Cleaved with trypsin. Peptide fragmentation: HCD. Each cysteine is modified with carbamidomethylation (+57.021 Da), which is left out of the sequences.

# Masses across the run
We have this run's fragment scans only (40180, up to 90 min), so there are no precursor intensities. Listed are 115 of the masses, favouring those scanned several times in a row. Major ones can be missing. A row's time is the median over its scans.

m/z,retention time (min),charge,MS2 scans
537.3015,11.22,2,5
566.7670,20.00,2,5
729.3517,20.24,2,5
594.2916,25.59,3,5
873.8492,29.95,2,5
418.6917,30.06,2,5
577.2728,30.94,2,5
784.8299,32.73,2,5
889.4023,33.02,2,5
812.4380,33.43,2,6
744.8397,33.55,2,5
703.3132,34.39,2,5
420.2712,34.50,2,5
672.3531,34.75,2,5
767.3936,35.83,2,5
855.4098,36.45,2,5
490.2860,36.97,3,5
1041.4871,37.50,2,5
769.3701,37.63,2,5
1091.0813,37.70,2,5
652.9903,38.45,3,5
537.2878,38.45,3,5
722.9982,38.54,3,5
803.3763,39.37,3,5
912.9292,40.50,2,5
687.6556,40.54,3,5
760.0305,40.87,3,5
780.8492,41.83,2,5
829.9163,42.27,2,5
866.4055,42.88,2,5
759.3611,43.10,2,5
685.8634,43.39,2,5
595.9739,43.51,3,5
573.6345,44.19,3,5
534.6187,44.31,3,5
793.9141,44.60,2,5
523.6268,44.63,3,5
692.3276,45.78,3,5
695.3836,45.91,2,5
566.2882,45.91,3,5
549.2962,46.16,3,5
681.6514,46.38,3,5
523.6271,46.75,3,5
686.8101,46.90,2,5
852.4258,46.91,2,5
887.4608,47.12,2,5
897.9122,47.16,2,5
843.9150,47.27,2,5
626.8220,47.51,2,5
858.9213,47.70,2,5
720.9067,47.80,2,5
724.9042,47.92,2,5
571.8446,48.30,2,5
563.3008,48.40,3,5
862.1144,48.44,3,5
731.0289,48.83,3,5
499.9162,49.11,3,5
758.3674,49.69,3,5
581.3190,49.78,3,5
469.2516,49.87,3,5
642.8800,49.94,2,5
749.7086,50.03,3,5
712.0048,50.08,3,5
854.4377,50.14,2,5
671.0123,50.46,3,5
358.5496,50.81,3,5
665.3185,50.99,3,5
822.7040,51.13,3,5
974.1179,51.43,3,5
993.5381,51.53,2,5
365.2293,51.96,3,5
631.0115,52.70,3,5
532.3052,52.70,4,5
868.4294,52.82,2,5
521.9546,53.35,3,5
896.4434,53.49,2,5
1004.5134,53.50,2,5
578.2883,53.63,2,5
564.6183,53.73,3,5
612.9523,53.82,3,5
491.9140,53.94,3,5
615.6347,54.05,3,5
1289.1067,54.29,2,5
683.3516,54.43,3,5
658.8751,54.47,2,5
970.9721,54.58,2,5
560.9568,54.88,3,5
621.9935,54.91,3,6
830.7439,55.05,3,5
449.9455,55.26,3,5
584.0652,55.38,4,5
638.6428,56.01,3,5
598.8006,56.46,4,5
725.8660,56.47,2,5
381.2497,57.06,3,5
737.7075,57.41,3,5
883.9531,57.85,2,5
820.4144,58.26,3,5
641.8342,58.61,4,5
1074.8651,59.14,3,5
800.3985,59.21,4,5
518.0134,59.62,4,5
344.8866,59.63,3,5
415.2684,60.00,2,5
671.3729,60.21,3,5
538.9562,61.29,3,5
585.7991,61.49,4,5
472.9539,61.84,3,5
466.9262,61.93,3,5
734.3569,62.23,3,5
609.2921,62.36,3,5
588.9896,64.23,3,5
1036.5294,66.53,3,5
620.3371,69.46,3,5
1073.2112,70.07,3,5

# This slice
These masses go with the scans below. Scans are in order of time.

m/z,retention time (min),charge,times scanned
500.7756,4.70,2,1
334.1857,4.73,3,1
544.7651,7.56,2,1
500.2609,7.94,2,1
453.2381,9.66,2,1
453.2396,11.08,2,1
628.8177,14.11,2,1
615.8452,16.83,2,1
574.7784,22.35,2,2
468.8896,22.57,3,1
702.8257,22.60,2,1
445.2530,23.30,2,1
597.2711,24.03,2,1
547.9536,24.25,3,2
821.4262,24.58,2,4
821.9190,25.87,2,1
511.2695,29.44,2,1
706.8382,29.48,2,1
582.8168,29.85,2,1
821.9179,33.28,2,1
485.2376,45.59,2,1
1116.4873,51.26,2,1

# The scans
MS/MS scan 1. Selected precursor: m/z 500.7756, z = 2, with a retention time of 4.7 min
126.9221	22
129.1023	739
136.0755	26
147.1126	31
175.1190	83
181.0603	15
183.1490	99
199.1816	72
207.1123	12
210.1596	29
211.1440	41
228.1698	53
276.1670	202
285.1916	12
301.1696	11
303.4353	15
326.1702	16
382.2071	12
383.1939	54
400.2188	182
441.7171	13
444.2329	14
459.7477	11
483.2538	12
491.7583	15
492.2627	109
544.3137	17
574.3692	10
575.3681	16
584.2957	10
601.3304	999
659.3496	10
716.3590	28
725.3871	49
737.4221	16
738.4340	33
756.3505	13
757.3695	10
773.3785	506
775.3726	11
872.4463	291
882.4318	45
Sequence: KVGDPVETR
Chance of being right: 99%
Peak annotations:
y1	175.1190
b2-H2O	210.1596
b2-NH3	211.1440
b2	228.1698
y2	276.1670
b3	285.1916
y5++	301.1696
PVE internal	326.1702
b4-H2O	382.2071
b4-NH3	383.1939
b4	400.2188
prec-NH3++	492.2627
y5	601.3304
y6	716.3590
b7	725.3871
y7-NH3	756.3505
y7	773.3785
y8	872.4463

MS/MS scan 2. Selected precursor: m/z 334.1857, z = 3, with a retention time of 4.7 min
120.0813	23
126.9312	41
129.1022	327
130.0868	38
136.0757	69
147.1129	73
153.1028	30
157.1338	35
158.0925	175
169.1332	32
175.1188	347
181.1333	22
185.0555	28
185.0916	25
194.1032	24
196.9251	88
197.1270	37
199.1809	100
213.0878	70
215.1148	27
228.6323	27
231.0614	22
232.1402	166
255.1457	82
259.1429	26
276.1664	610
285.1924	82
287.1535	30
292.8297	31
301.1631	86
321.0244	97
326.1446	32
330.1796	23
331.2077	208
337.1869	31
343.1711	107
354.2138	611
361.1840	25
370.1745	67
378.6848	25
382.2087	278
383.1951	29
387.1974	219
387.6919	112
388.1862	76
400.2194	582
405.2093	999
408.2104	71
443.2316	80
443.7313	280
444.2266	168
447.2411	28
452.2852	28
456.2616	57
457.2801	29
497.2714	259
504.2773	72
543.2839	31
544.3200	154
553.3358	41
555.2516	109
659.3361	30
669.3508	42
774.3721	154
The same neutral mass as scan 1, at another charge and at about the same time. The peaks in common include scan 1's b3, b4, y1 and y2.
Sequence: KVGDPVETR
Chance of being right: 99%
Peak annotations:
y1-NH3	158.0925
PV-CO internal	169.1332
y1	175.1188
DP-CO internal	185.0916
y3-H2O++	194.1032
PV internal	197.1270
DP internal	213.0878
y2-NH3	259.1429
y2	276.1664
b3	285.1924
b4-H2O	382.2087
b4-NH3	383.1951
y3-H2O	387.1974
y3-NH3	388.1862
b4	400.2194
y3	405.2093
b5	497.2714
y4	504.2773

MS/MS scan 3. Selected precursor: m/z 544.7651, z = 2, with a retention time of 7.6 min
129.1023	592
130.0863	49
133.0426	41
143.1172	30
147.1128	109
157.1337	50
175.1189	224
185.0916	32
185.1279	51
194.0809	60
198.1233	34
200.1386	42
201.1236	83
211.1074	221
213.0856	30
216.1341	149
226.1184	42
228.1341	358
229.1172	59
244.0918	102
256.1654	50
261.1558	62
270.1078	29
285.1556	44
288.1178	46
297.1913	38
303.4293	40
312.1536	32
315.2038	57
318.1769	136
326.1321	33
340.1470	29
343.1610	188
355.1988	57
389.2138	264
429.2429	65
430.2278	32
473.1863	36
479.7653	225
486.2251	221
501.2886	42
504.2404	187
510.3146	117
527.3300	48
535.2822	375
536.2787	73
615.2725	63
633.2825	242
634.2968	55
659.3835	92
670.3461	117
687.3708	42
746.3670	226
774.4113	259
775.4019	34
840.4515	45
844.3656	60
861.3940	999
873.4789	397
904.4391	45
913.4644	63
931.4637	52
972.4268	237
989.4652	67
Sequence: VQDIEDAGNK
Chance of being right: 99%
Peak annotations:
y1-H2O	129.1023
y1-NH3	130.0863
y1	147.1128
a2	200.1386
DI-CO internal	201.1236
b2-NH3	211.1074
b2	228.1341
DI internal	229.1172
QD internal	244.0918
y2	261.1558
y3	318.1769
b3-NH3	326.1321
b3	343.1610
y4	389.2138
DIED internal	473.1863
y5-H2O	486.2251
y5	504.2404
y6-H2O	615.2725
y6	633.2825
y7	746.3670
y8-NH3	844.3656
y8	861.3940
y9-NH3	972.4268

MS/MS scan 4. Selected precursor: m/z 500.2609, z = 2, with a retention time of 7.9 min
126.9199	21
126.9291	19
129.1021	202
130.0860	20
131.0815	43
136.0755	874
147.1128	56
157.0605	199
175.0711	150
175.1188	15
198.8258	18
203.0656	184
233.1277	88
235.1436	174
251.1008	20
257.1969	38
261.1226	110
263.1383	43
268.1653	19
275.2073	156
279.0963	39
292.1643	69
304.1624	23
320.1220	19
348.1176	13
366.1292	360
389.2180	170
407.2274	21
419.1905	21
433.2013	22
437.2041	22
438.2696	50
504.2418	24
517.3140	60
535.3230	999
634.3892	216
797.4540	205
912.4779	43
Sequence: SDYVPYKK
Chance of being right: 98%
Peak annotations:
y1-H2O	129.1021
y1-NH3	130.0860
imm Y	136.0755
y1	147.1128
a2	175.0711
b2	203.0656
PY-CO internal	233.1277
YV-CO internal	235.1436
DY-CO internal	251.1008
y2-H2O	257.1969
PY internal	261.1226
YV internal	263.1383
y4++	268.1653
y2	275.2073
DY internal	279.0963
YK internal	292.1643
b3-H2O	348.1176
b3	366.1292
PYK internal	389.2180
y3	438.2696
y4-H2O	517.3140
y4	535.3230
y5	634.3892
y6	797.4540
y7	912.4779

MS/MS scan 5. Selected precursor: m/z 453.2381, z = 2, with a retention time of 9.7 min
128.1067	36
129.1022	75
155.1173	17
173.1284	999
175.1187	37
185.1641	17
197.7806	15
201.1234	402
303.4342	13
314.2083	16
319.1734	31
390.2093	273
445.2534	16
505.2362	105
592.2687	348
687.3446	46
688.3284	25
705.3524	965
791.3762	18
Sequence: TVLSDAGSR
Chance of being right: 99%
Peak annotations:
a2	173.1284
y1	175.1187
b2	201.1234
b3	314.2083
y3	319.1734
y4	390.2093
y5	505.2362
y6	592.2687
y7-H2O	687.3446
y7-NH3	688.3284
y7	705.3524

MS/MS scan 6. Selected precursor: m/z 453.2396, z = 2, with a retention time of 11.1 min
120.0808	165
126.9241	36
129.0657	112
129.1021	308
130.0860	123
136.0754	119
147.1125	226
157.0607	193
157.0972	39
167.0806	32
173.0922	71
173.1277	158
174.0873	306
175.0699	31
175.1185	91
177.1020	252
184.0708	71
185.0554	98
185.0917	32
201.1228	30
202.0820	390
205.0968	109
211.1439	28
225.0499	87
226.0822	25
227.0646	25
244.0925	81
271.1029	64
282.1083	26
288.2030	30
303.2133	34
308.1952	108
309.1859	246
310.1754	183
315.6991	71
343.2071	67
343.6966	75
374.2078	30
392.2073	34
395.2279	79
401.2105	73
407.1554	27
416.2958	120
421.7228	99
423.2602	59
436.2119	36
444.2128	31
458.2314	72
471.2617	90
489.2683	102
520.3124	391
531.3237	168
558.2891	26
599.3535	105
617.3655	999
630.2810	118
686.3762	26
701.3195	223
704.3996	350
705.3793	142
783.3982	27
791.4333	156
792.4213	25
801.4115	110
Sequence: NSSPPLYK
Chance of being right: 99%
Peak annotations:
y1-H2O	129.1021
y1-NH3	130.0860
imm Y	136.0754
y1	147.1125
SS-H2O internal	157.0607
SP-CO internal	157.0972
SP-H2O internal	167.0806
a2	174.0873
SS internal	175.0699
b2-H2O	184.0708
b2-NH3	185.0554
SP internal	185.0917
b2	202.0820
PL internal	211.1439
b3-H2O	271.1029
PPL internal	308.1952
y5++	309.1859
y2	310.1754
y6-H2O++	343.6966
PLY internal	374.2078
SPPL internal	395.2279
y3	423.2602
PPLY internal	471.2617
y4	520.3124
y5	617.3655
y6	704.3996
y7	791.4333

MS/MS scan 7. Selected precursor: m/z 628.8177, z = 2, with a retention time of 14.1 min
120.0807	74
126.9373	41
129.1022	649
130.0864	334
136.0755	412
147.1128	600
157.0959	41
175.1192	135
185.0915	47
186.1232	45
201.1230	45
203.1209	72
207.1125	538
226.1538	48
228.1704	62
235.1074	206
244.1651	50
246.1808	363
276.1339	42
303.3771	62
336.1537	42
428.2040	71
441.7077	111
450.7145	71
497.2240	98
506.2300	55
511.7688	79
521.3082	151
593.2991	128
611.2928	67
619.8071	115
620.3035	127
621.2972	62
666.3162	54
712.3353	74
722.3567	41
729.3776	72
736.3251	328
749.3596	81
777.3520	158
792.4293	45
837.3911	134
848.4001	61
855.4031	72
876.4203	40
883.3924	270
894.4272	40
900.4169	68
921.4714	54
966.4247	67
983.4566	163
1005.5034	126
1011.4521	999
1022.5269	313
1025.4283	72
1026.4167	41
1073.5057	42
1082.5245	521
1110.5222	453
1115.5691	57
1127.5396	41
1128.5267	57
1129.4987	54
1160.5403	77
Sequence: AYTERDFQVK
Chance of being right: 99%
Peak annotations:
imm F	120.0807
y1-H2O	129.1022
y1-NH3	130.0864
imm Y	136.0755
y1	147.1128
a2	207.1125
y2-H2O	228.1704
b2	235.1074
y2	246.1808
FQ internal	276.1339
b3	336.1537
b8-H2O++	497.2240
b8++	506.2300
y8++	511.7688
y4	521.3082
y9++	593.2991
prec-H2O++	619.8071
prec-NH3++	620.3035
b5	621.2972
b6	736.3251
y6	792.4293
a7	855.4031
b7	883.3924
y7	921.4714
a8	983.4566
y8-NH3	1005.5034
b8	1011.4521
y8	1022.5269
a9	1082.5245
b9	1110.5222

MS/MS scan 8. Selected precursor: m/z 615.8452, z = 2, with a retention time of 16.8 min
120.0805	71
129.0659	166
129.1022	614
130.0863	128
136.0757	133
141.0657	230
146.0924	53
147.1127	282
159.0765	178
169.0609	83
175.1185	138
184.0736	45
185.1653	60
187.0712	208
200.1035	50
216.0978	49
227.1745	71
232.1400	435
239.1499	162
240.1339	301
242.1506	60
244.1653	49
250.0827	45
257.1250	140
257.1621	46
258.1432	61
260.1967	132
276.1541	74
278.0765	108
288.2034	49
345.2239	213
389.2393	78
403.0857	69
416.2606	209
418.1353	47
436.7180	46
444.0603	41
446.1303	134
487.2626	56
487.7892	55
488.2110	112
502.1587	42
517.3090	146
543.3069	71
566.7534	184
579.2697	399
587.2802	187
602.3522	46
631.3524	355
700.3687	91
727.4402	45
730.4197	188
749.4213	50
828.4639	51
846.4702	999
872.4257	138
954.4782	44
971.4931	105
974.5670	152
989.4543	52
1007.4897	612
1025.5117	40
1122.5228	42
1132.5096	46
Sequence: GAQKPFNEVIK
Chance of being right: 99%
Peak annotations:
imm F	120.0805
b2	129.0659
y1-H2O	129.1022
y1-NH3	130.0863
y1	147.1127
b3	257.1250
y2	260.1967
b8++	436.7180
KPFN internal	487.2626
y8++	487.7892
PFNE internal	488.2110
y9-NH3++	543.3069
PFNEV internal	587.2802
y5	602.3522
PFNEVI internal	700.3687
y6	749.4213
y7-H2O	828.4639
y7	846.4702
b8	872.4257
b9-NH3	954.4782
b9	971.4931
y8	974.5670

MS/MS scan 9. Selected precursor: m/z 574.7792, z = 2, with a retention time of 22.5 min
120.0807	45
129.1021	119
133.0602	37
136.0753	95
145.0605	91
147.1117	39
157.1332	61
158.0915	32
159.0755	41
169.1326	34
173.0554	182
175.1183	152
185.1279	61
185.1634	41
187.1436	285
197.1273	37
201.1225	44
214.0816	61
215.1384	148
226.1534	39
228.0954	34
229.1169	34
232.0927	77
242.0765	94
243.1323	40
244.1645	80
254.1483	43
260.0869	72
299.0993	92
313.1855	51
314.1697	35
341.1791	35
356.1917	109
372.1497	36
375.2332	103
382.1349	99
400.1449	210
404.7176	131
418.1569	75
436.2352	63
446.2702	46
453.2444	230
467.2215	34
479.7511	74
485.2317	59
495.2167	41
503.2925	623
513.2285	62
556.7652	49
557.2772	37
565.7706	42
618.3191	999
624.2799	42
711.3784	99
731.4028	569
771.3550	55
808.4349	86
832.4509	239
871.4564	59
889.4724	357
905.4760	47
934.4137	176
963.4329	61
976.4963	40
Sequence: DGSGTIDGASLR
Chance of being right: 99%
Peak annotations:
a2	145.0605
y1-NH3	158.0915
GT internal	159.0755
b2	173.0554
y1	175.1183
TI-CO internal	187.1436
TI-H2O internal	197.1273
SL internal	201.1225
TI internal	215.1384
ID internal	229.1169
a3	232.0927
b3-H2O	242.0765
b3	260.0869
b4-H2O	299.0993
y3	375.2332
b5-H2O	400.1449
b5	418.1569
y9-H2O++	436.2352
y4	446.2702
y10-H2O++	479.7511
y5	503.2925
b6-H2O	513.2285
prec-H2O++	565.7706
y6	618.3191
y7	731.4028
y8	832.4509
y9-H2O	871.4564
y9	889.4724
y10	976.4963

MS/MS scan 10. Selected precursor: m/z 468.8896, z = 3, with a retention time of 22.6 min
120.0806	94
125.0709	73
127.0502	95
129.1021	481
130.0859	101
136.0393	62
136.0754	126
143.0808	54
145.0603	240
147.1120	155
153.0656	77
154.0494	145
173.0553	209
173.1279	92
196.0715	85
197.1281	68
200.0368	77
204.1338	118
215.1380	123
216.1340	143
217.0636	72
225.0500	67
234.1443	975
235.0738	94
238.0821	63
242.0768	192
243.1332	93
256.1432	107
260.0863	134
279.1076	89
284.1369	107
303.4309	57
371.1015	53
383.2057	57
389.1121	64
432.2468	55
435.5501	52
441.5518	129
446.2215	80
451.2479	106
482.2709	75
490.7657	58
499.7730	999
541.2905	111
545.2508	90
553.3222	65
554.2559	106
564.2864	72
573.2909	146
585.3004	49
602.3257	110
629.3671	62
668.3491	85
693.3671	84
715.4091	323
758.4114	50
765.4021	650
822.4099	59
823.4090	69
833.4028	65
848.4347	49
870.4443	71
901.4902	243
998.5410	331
Sequence: DGSM(+15.99)PWLRPDSK
Chance of being right: 99%
Peak annotations:
y1-H2O	129.1021
y1-NH3	130.0859
a2	145.0603
y1	147.1120
b2	173.0553
y2-H2O	216.1340
SM(+15.99)-H2O internal	217.0636
y2	234.1443
SM(+15.99) internal	235.0738
b3-H2O	242.0768
PW-CO internal	256.1432
b3	260.0863
PW internal	284.1369
b4-H2O	389.1121
y4	446.2215
y7++	451.2479
LRPD internal	482.2709
y8-H2O++	490.7657
y8++	499.7730
y9-CH4SO++	541.2905
PWLR internal	553.3222
y9-H2O++	564.2864
y9++	573.2909
y5-NH3	585.3004
y5	602.3257
y6	715.4091
PWLRPD internal	765.4021
y7	901.4902
y8	998.5410

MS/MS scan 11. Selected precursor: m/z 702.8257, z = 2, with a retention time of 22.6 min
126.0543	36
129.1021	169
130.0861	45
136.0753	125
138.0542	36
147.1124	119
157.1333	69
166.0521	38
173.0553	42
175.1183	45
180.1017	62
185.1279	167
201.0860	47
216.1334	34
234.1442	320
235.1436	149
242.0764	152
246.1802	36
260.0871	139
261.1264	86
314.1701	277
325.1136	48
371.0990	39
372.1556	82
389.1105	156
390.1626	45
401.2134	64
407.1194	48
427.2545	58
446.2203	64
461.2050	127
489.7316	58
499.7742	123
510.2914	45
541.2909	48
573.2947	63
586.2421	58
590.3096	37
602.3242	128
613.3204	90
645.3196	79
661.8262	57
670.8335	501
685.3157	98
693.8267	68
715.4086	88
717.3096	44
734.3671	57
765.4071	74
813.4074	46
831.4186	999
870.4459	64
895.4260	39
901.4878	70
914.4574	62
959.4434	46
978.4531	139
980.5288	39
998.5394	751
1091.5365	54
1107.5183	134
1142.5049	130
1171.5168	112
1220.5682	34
The same neutral mass as scan 10, at another charge and at about the same time. Shared peaks include that scan's y2, y4, y5, y6, y7, y8, y8++ and y9++.
Sequence: DGSM(+15.99)PWLRPDSK
Chance of being right: 90%
Peak annotations:
y1-H2O	129.1021
y1-NH3	130.0861
y1	147.1124
b2	173.0553
y2-H2O	216.1334
y2	234.1442
b3-H2O	242.0764
b3	260.0871
b4-H2O	389.1105
b4	407.1194
y4	446.2203
y8++	499.7742
y9-CH4SO++	541.2909
y9++	573.2947
y5	602.3242
y11-CH4SO++	613.3204
y11++	645.3196
prec-CH4SO++	670.8335
prec-H2O++	693.8267
y6	715.4086
PWLRPD internal	765.4071
y7	901.4878
b8	959.4434
y8-H2O	980.5288
y8	998.5394
b10-CH4SO	1107.5183
b10	1171.5168

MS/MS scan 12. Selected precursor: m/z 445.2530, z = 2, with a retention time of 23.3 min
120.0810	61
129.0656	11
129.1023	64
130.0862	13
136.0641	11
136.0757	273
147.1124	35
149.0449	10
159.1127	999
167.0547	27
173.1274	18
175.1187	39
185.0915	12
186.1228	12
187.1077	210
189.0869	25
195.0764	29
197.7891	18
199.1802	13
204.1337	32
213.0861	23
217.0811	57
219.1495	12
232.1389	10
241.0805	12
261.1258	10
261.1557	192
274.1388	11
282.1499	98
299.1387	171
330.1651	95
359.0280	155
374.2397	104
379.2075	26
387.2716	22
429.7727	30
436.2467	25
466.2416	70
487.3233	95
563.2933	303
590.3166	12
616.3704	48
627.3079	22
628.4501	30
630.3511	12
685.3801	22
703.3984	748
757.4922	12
Sequence: SVSELIGGK
Chance of being right: 99%
Peak annotations:
y1-H2O	129.1023
y1-NH3	130.0862
y1	147.1124
a2	159.1127
y2-H2O	186.1228
b2	187.1077
SE-CO internal	189.0869
y2	204.1337
SE internal	217.0811
y3	261.1557
b3	274.1388
SEL internal	330.1651
y4	374.2397
prec-H2O++	436.2467
y5	487.3233
y6	616.3704
y7	703.3984

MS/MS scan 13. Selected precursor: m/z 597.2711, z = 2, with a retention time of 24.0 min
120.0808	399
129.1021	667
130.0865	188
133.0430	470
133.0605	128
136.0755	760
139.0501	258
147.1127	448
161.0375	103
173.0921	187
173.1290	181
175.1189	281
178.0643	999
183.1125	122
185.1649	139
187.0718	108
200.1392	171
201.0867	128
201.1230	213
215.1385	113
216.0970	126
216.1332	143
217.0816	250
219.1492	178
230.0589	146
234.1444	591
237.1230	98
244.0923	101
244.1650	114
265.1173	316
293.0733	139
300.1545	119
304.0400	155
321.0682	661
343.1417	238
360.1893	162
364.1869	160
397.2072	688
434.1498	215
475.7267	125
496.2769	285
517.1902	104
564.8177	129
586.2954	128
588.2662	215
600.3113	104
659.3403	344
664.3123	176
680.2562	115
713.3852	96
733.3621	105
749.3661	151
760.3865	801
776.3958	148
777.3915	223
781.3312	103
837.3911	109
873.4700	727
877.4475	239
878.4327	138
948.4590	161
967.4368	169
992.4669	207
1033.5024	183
Sequence: CCLTYVYSK
Chance of being right: 99%
Peak annotations:
y1-H2O	129.1021
y1-NH3	130.0865
a1	133.0430
imm Y	136.0755
y1	147.1127
LT internal	215.1385
y2-H2O	216.1332
y2	234.1444
TY-CO internal	237.1230
TY internal	265.1173
a2	293.0733
b2	321.0682
TYV internal	364.1869
y3	397.2072
b3	434.1498
y4	496.2769
b4-H2O	517.1902
prec-H2O++	588.2662
y5	659.3403
b5-H2O	680.2562
y6	760.3865
y7	873.4700
y8	1033.5024

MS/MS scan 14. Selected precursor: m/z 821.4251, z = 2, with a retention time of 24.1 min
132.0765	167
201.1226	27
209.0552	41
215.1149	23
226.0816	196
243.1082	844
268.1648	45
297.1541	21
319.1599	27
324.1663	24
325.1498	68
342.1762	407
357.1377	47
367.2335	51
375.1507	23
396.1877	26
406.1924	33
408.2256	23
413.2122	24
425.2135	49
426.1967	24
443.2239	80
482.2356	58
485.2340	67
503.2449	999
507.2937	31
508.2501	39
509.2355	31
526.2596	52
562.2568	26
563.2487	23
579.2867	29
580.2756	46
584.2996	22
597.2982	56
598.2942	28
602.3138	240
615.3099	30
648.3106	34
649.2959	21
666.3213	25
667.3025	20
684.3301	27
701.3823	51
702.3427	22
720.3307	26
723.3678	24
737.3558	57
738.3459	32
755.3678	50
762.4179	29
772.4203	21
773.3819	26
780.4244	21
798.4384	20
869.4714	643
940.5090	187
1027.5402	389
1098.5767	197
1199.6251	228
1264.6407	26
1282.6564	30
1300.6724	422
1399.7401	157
Sequence: NQVTTASAPAVVPSGDK
Chance of being right: 99%
Peak annotations:
VT internal	201.1226
a2	215.1149
b2-NH3	226.0816
b2	243.1082
PAV internal	268.1648
y3	319.1599
b3-H2O	324.1663
b3-NH3	325.1498
b3	342.1762
PSGD internal	357.1377
PAVV internal	367.2335
y4	406.1924
b4-H2O	425.2135
b4-NH3	426.1967
b4	443.2239
y5-H2O	485.2340
y5	503.2449
b5-H2O	526.2596
y6-H2O	584.2996
b6-H2O	597.2982
y6	602.3138
b6	615.3099
b7-H2O	684.3301
y7	701.3823
b7	702.3427
b8-H2O	755.3678
y8	772.4203
b8	773.3819
y9	869.4714
y10	940.5090
y11	1027.5402
y12	1098.5767
y13	1199.6251
y14-H2O	1282.6564
y14	1300.6724
y15	1399.7401

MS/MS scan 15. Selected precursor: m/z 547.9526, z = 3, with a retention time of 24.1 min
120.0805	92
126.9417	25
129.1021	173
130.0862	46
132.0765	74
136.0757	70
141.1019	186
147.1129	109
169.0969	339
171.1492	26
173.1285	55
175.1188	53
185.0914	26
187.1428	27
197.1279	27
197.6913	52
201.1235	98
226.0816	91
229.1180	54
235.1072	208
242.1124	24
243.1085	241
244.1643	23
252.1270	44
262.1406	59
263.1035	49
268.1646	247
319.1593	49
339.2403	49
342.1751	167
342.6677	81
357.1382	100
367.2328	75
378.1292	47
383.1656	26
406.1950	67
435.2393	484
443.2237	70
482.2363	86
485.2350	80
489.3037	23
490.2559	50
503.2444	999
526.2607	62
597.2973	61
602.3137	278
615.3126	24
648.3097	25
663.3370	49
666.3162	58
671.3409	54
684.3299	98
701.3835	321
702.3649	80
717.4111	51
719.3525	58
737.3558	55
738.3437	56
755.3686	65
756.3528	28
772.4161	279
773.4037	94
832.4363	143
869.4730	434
Same neutral mass as scan 14, in a different charge state and at about the same time. The peaks in common include scan 14's b6, y3, y4, y5, y6, y7, y8 and y9.
Sequence: NQVTTASAPAVVPSGDK
Chance of being right: 99%
Peak annotations:
y1-H2O	129.1021
y1-NH3	130.0862
AP-CO internal	141.1019
y1	147.1129
AP internal	169.0969
VT-CO internal	173.1285
PS internal	185.0914
VP internal	197.1279
VT internal	201.1235
b2-NH3	226.0816
PSG internal	242.1124
b2	243.1085
y5++	252.1270
y2	262.1406
PAV internal	268.1646
y3	319.1593
b3	342.1751
PSGD internal	357.1382
PAVV internal	367.2328
y4	406.1950
y9++	435.2393
b4	443.2237
y5-H2O	485.2350
y5	503.2444
b5-H2O	526.2607
b6-H2O	597.2973
y6	602.3137
b6	615.3126
b7-H2O	684.3299
y7	701.3835
b8-H2O	755.3686
b8-NH3	756.3528
y8	772.4161
y9	869.4730

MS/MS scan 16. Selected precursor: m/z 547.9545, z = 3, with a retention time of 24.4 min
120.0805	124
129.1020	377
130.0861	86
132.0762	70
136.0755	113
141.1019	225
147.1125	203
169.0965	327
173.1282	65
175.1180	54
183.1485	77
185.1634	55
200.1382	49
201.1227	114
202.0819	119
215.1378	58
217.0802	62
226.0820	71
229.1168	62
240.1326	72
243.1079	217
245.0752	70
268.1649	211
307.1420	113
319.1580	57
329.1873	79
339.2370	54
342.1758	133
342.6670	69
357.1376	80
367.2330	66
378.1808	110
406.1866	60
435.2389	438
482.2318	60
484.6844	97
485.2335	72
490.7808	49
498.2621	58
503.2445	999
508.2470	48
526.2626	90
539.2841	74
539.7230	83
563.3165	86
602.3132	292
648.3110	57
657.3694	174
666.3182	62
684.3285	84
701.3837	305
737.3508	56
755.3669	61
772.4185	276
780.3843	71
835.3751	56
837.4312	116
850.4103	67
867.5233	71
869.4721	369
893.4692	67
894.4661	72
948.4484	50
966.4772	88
The same precursor as scan 15 and at about the same time. Shared peaks include that scan's y1, y3, y5, y6, y7, y8, y9 and y9++.
Sequence: NQVTTASAPAVVPSGDK
Chance of being right: 99%
Peak annotations:
y1-H2O	129.1020
y1-NH3	130.0861
AP-CO internal	141.1019
y1	147.1125
AP internal	169.0965
VT-CO internal	173.1282
VT internal	201.1227
b2-NH3	226.0820
APA internal	240.1326
b2	243.1079
PAV internal	268.1649
y3	319.1580
b3	342.1758
PSGD internal	357.1376
PAVV internal	367.2330
y9++	435.2389
y5-H2O	485.2335
y5	503.2445
b5-H2O	526.2626
y6	602.3132
b7-H2O	684.3285
y7	701.3837
b8-H2O	755.3669
y8	772.4185
y9	869.4721

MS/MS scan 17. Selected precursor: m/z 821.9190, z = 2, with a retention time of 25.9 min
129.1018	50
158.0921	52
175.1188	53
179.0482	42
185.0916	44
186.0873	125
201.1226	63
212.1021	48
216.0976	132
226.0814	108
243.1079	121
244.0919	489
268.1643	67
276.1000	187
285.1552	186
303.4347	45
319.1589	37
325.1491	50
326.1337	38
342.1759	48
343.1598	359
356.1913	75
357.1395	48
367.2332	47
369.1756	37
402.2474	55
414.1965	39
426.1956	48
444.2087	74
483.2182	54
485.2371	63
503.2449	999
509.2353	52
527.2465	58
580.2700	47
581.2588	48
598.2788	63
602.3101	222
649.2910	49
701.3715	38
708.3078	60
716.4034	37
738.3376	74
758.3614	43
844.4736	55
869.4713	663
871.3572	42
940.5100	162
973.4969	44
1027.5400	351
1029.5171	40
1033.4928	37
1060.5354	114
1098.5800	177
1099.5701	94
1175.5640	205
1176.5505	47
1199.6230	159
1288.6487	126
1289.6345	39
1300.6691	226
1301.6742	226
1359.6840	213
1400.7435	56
Relative to scan 16, the neutral mass is about 0.98 Da heavier. Recurring here: scan 16's y3, y5, y6 and y9. Shifted by that mass: scan 16's b2 to 244.0919, b3 to 343.1598.
Sequence: N(+0.98)QVTTASAPAVVPSGDK
Chance of being right: 70%
Next best: NQ(+0.98)VTTASAPAVVPSGDK (confidence 25%)
Same sequence; the site is what is uncertain.
Peak annotations, taking the likeliest candidate:
y1-H2O	129.1018
PS internal	185.0916
VT internal	201.1226
a2	216.0976
b2-H2O	226.0814
b2	244.0919
PAV internal	268.1643
y3	319.1589
b3-H2O	325.1491
b3-NH3	326.1337
b3	343.1598
PSGD internal	357.1395
PAVV internal	367.2332
b4-H2O	426.1956
b4	444.2087
y5-H2O	485.2371
y5	503.2449
b5-H2O	527.2465
b6-H2O	598.2788
y6	602.3101
y9	869.4713
y10	940.5100
y11	1027.5400
y12	1098.5800
y13	1199.6230
y14	1300.6691
y14 iso1	1301.6742

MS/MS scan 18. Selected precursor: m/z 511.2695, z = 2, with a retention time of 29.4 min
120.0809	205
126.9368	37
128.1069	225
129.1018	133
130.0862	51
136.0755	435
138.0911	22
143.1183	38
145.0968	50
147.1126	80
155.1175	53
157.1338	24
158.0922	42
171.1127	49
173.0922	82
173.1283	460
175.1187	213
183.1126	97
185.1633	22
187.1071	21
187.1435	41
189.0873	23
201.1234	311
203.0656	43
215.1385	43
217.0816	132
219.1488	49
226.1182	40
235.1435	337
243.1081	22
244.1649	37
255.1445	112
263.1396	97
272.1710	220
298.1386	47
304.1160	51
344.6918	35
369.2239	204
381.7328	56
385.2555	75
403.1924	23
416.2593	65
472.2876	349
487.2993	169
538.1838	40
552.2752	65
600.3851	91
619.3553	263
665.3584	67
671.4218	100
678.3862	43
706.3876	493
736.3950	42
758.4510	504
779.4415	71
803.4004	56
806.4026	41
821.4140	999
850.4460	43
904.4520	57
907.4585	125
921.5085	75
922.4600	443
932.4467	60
Sequence: VTDSFSIPR
Chance of being right: 99%
Peak annotations:
imm F	120.0809
y1-NH3	158.0922
a2	173.1283
y1	175.1187
b2-H2O	183.1126
TD-CO internal	189.0873
b2	201.1234
DS internal	203.0656
TD internal	217.0816
y2-NH3	255.1445
y2	272.1710
b3-H2O	298.1386
TDS internal	304.1160
y6-H2O++	344.6918
y3	385.2555
y4	472.2876
y5	619.3553
y6	706.3876
y7-H2O	803.4004
y7	821.4140
y8-H2O	904.4520
y8	922.4600

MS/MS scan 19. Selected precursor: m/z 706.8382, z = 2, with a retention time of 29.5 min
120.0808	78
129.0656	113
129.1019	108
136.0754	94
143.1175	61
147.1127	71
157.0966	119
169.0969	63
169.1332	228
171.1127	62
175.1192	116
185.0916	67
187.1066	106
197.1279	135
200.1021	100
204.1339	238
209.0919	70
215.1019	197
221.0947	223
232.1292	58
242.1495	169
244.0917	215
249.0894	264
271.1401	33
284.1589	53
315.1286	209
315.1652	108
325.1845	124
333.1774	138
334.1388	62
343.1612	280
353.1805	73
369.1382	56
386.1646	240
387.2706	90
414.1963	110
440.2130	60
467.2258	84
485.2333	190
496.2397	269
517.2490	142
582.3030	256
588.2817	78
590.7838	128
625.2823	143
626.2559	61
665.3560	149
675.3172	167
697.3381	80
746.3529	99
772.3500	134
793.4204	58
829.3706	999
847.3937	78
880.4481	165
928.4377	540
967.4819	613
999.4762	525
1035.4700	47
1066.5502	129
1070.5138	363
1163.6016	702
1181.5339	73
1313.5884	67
Sequence: VDQAAVGFEYEGK
Chance of being right: 99%
Peak annotations:
imm F	120.0808
y1-H2O	129.1019
imm Y	136.0754
AV-CO internal	143.1175
y1	147.1127
VG internal	157.0966
AV internal	171.1127
a2	187.1066
QA internal	200.1021
y2	204.1339
b2	215.1019
AAV internal	242.1495
DQ internal	244.0917
QAA internal	271.1401
DQA internal	315.1286
a3	315.1652
y3	333.1774
GFE internal	334.1388
b3	343.1612
DQAA internal	386.1646
b4	414.1963
b5-H2O	467.2258
b5	485.2333
y4	496.2397
y11-H2O++	590.7838
y5	625.2823
y6	772.3500
y7	829.3706
y8	928.4377
y9	999.4762
y10	1070.5138
y12	1313.5884

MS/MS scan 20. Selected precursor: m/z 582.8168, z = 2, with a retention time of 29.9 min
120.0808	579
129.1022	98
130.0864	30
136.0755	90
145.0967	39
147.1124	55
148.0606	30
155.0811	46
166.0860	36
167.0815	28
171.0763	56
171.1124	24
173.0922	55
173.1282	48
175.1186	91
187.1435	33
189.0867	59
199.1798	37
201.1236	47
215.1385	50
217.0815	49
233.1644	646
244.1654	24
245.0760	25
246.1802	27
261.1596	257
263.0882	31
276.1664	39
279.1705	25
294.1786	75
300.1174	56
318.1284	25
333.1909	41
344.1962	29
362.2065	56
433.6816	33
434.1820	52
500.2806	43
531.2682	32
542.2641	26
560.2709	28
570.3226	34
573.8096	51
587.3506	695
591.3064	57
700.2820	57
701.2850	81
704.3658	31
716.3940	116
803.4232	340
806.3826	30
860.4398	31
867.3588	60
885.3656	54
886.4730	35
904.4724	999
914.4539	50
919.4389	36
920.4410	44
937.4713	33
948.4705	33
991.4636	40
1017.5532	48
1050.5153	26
Sequence: FLTSEPTITR
Chance of being right: 99%
Peak annotations:
imm F	120.0808
TS-H2O internal	171.0763
y1	175.1186
LT-CO internal	187.1435
TS internal	189.0867
LT internal	215.1385
SE internal	217.0815
a2	233.1644
b2	261.1596
y2	276.1664
y5++	294.1786
TSE-H2O internal	300.1174
TSE internal	318.1284
b3-H2O	344.1962
b3	362.2065
y9-H2O++	500.2806
b5-H2O	560.2709
y5-NH3	570.3226
prec-H2O++	573.8096
y5	587.3506
y6	716.3940
y7	803.4232
y8	904.4724
y9	1017.5532

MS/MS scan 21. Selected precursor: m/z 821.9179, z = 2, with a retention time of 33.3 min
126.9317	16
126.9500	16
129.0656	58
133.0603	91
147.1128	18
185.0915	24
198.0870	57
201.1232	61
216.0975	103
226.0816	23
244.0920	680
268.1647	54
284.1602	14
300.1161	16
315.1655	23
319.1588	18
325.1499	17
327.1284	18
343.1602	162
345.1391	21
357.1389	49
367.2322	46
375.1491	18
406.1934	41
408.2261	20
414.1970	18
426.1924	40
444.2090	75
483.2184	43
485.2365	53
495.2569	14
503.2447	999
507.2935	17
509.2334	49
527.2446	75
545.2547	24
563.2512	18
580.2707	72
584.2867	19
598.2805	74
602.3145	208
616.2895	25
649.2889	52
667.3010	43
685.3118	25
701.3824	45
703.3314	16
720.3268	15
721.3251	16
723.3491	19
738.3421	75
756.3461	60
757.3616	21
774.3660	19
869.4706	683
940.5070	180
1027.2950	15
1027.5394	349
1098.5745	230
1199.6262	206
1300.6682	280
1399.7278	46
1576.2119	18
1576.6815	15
Compared with scan 16, this peptide measures about 0.98 Da heavier. Recurring here: scan 16's y1, y3, y5, y6, y7 and y9. Shifted by that mass: scan 16's b2 to 244.0920, b3 to 343.1602.
Sequence: N(+0.98)QVTTASAPAVVPSGDK
Chance of being right: 90%
Next best: NQ(+0.98)VTTASAPAVVPSGDK (confidence 5%)
Same sequence; the site is what is uncertain.
Peak annotations, taking the likeliest candidate:
y1	147.1128
PS internal	185.0915
VT internal	201.1232
a2	216.0975
b2-H2O	226.0816
b2	244.0920
PAV internal	268.1647
VPS internal	284.1602
a3	315.1655
y3	319.1588
b3-H2O	325.1499
b3	343.1602
PSGD internal	357.1389
PAVV internal	367.2322
y4	406.1934
b4-H2O	426.1924
b4	444.2090
y5-H2O	485.2365
y5	503.2447
b5-H2O	527.2446
b5	545.2547
b6-H2O	598.2805
y6	602.3145
b6	616.2895
b7-H2O	685.3118
y7	701.3824
b7	703.3314
b8-H2O	756.3461
b8	774.3660
y9	869.4706
y10	940.5070
y11	1027.5394
y12	1098.5745
y13	1199.6262
y14	1300.6682
y15	1399.7278

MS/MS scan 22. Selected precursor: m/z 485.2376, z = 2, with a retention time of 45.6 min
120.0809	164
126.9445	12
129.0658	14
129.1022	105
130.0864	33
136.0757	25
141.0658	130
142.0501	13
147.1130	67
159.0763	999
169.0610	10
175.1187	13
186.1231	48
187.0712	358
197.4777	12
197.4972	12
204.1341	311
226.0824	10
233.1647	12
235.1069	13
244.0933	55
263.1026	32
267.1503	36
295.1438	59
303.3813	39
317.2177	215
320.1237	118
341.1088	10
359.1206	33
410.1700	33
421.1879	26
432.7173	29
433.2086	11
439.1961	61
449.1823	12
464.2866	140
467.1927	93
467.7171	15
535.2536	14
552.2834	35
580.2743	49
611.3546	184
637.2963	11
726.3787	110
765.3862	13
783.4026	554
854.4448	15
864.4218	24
Sequence: DAGDFFLGK
Chance of being right: 99%
Peak annotations:
imm F	120.0809
AG internal	129.0658
y1-H2O	129.1022
y1-NH3	130.0864
y1	147.1130
a2	159.0763
b2-H2O	169.0610
y2-H2O	186.1231
b2	187.0712
y2	204.1341
b3-H2O	226.0824
DF-CO internal	235.1069
b3	244.0933
DF internal	263.1026
FF-CO internal	267.1503
FF internal	295.1438
y3	317.2177
GDF internal	320.1237
b4-H2O	341.1088
b4	359.1206
DFF internal	410.1700
y4	464.2866
GDFF internal	467.1927
y5	611.3546
y6	726.3787
y7-H2O	765.3862
y7	783.4026
y8	854.4448

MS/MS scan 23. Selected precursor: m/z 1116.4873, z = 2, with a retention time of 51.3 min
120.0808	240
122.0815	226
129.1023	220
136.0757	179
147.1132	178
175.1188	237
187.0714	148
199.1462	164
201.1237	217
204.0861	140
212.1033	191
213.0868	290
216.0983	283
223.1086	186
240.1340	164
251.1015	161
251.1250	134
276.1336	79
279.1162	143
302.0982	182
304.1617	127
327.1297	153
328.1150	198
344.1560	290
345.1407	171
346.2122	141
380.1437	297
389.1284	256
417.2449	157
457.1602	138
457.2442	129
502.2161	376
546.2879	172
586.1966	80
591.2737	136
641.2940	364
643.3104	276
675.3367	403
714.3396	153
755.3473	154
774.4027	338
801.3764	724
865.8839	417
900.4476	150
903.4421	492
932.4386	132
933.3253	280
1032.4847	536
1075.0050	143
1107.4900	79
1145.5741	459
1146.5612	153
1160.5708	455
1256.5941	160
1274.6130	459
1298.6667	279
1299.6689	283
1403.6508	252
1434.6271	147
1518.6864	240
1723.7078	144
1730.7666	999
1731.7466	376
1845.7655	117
Sequence: LSGEDPDDEELEEVEELER
Chance of being right: 99%
Peak annotations:
y1	175.1188
GE internal	187.0714
b2	201.1237
DP internal	213.0868
b3-H2O	240.1340
GED internal	302.0982
y2	304.1617
DPD internal	328.1150
SGED internal	389.1284
y3	417.2449
EDPD internal	457.1602
b5	502.2161
y4	546.2879
PDDEE internal	586.1966
y5	675.3367
y6	774.4027
y14++	865.8839
y7	903.4421
y8	1032.4847
prec-H2O++	1107.4900
y9	1145.5741
y10-H2O	1256.5941
y10	1274.6130
y11	1403.6508
y12	1518.6864
y14	1730.7666
y15	1845.7655

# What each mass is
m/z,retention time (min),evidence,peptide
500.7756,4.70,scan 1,KVGDPVETR
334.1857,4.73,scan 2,KVGDPVETR
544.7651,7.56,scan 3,VQDIEDAGNK
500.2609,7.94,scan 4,SDYVPYKK
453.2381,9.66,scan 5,TVLSDAGSR
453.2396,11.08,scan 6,NSSPPLYK
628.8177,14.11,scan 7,AYTERDFQVK
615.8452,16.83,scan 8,GAQKPFNEVIK
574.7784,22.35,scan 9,DGSGTIDGASLR
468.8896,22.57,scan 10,DGSM(+15.99)PWLRPDSK
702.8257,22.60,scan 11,DGSM(+15.99)PWLRPDSK
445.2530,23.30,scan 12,SVSELIGGK
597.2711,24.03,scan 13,CCLTYVYSK
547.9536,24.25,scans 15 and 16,NQVTTASAPAVVPSGDK
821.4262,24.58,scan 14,NQVTTASAPAVVPSGDK
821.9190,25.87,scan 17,N(+0.98)QVTTASAPAVVPSGDK (site uncertain)
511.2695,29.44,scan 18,VTDSFSIPR
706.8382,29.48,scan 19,VDQAAVGFEYEGK
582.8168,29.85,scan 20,FLTSEPTITR
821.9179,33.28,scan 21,N(+0.98)QVTTASAPAVVPSGDK (site uncertain)
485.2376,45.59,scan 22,DAGDFFLGK
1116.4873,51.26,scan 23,LSGEDPDDEELEEVEELER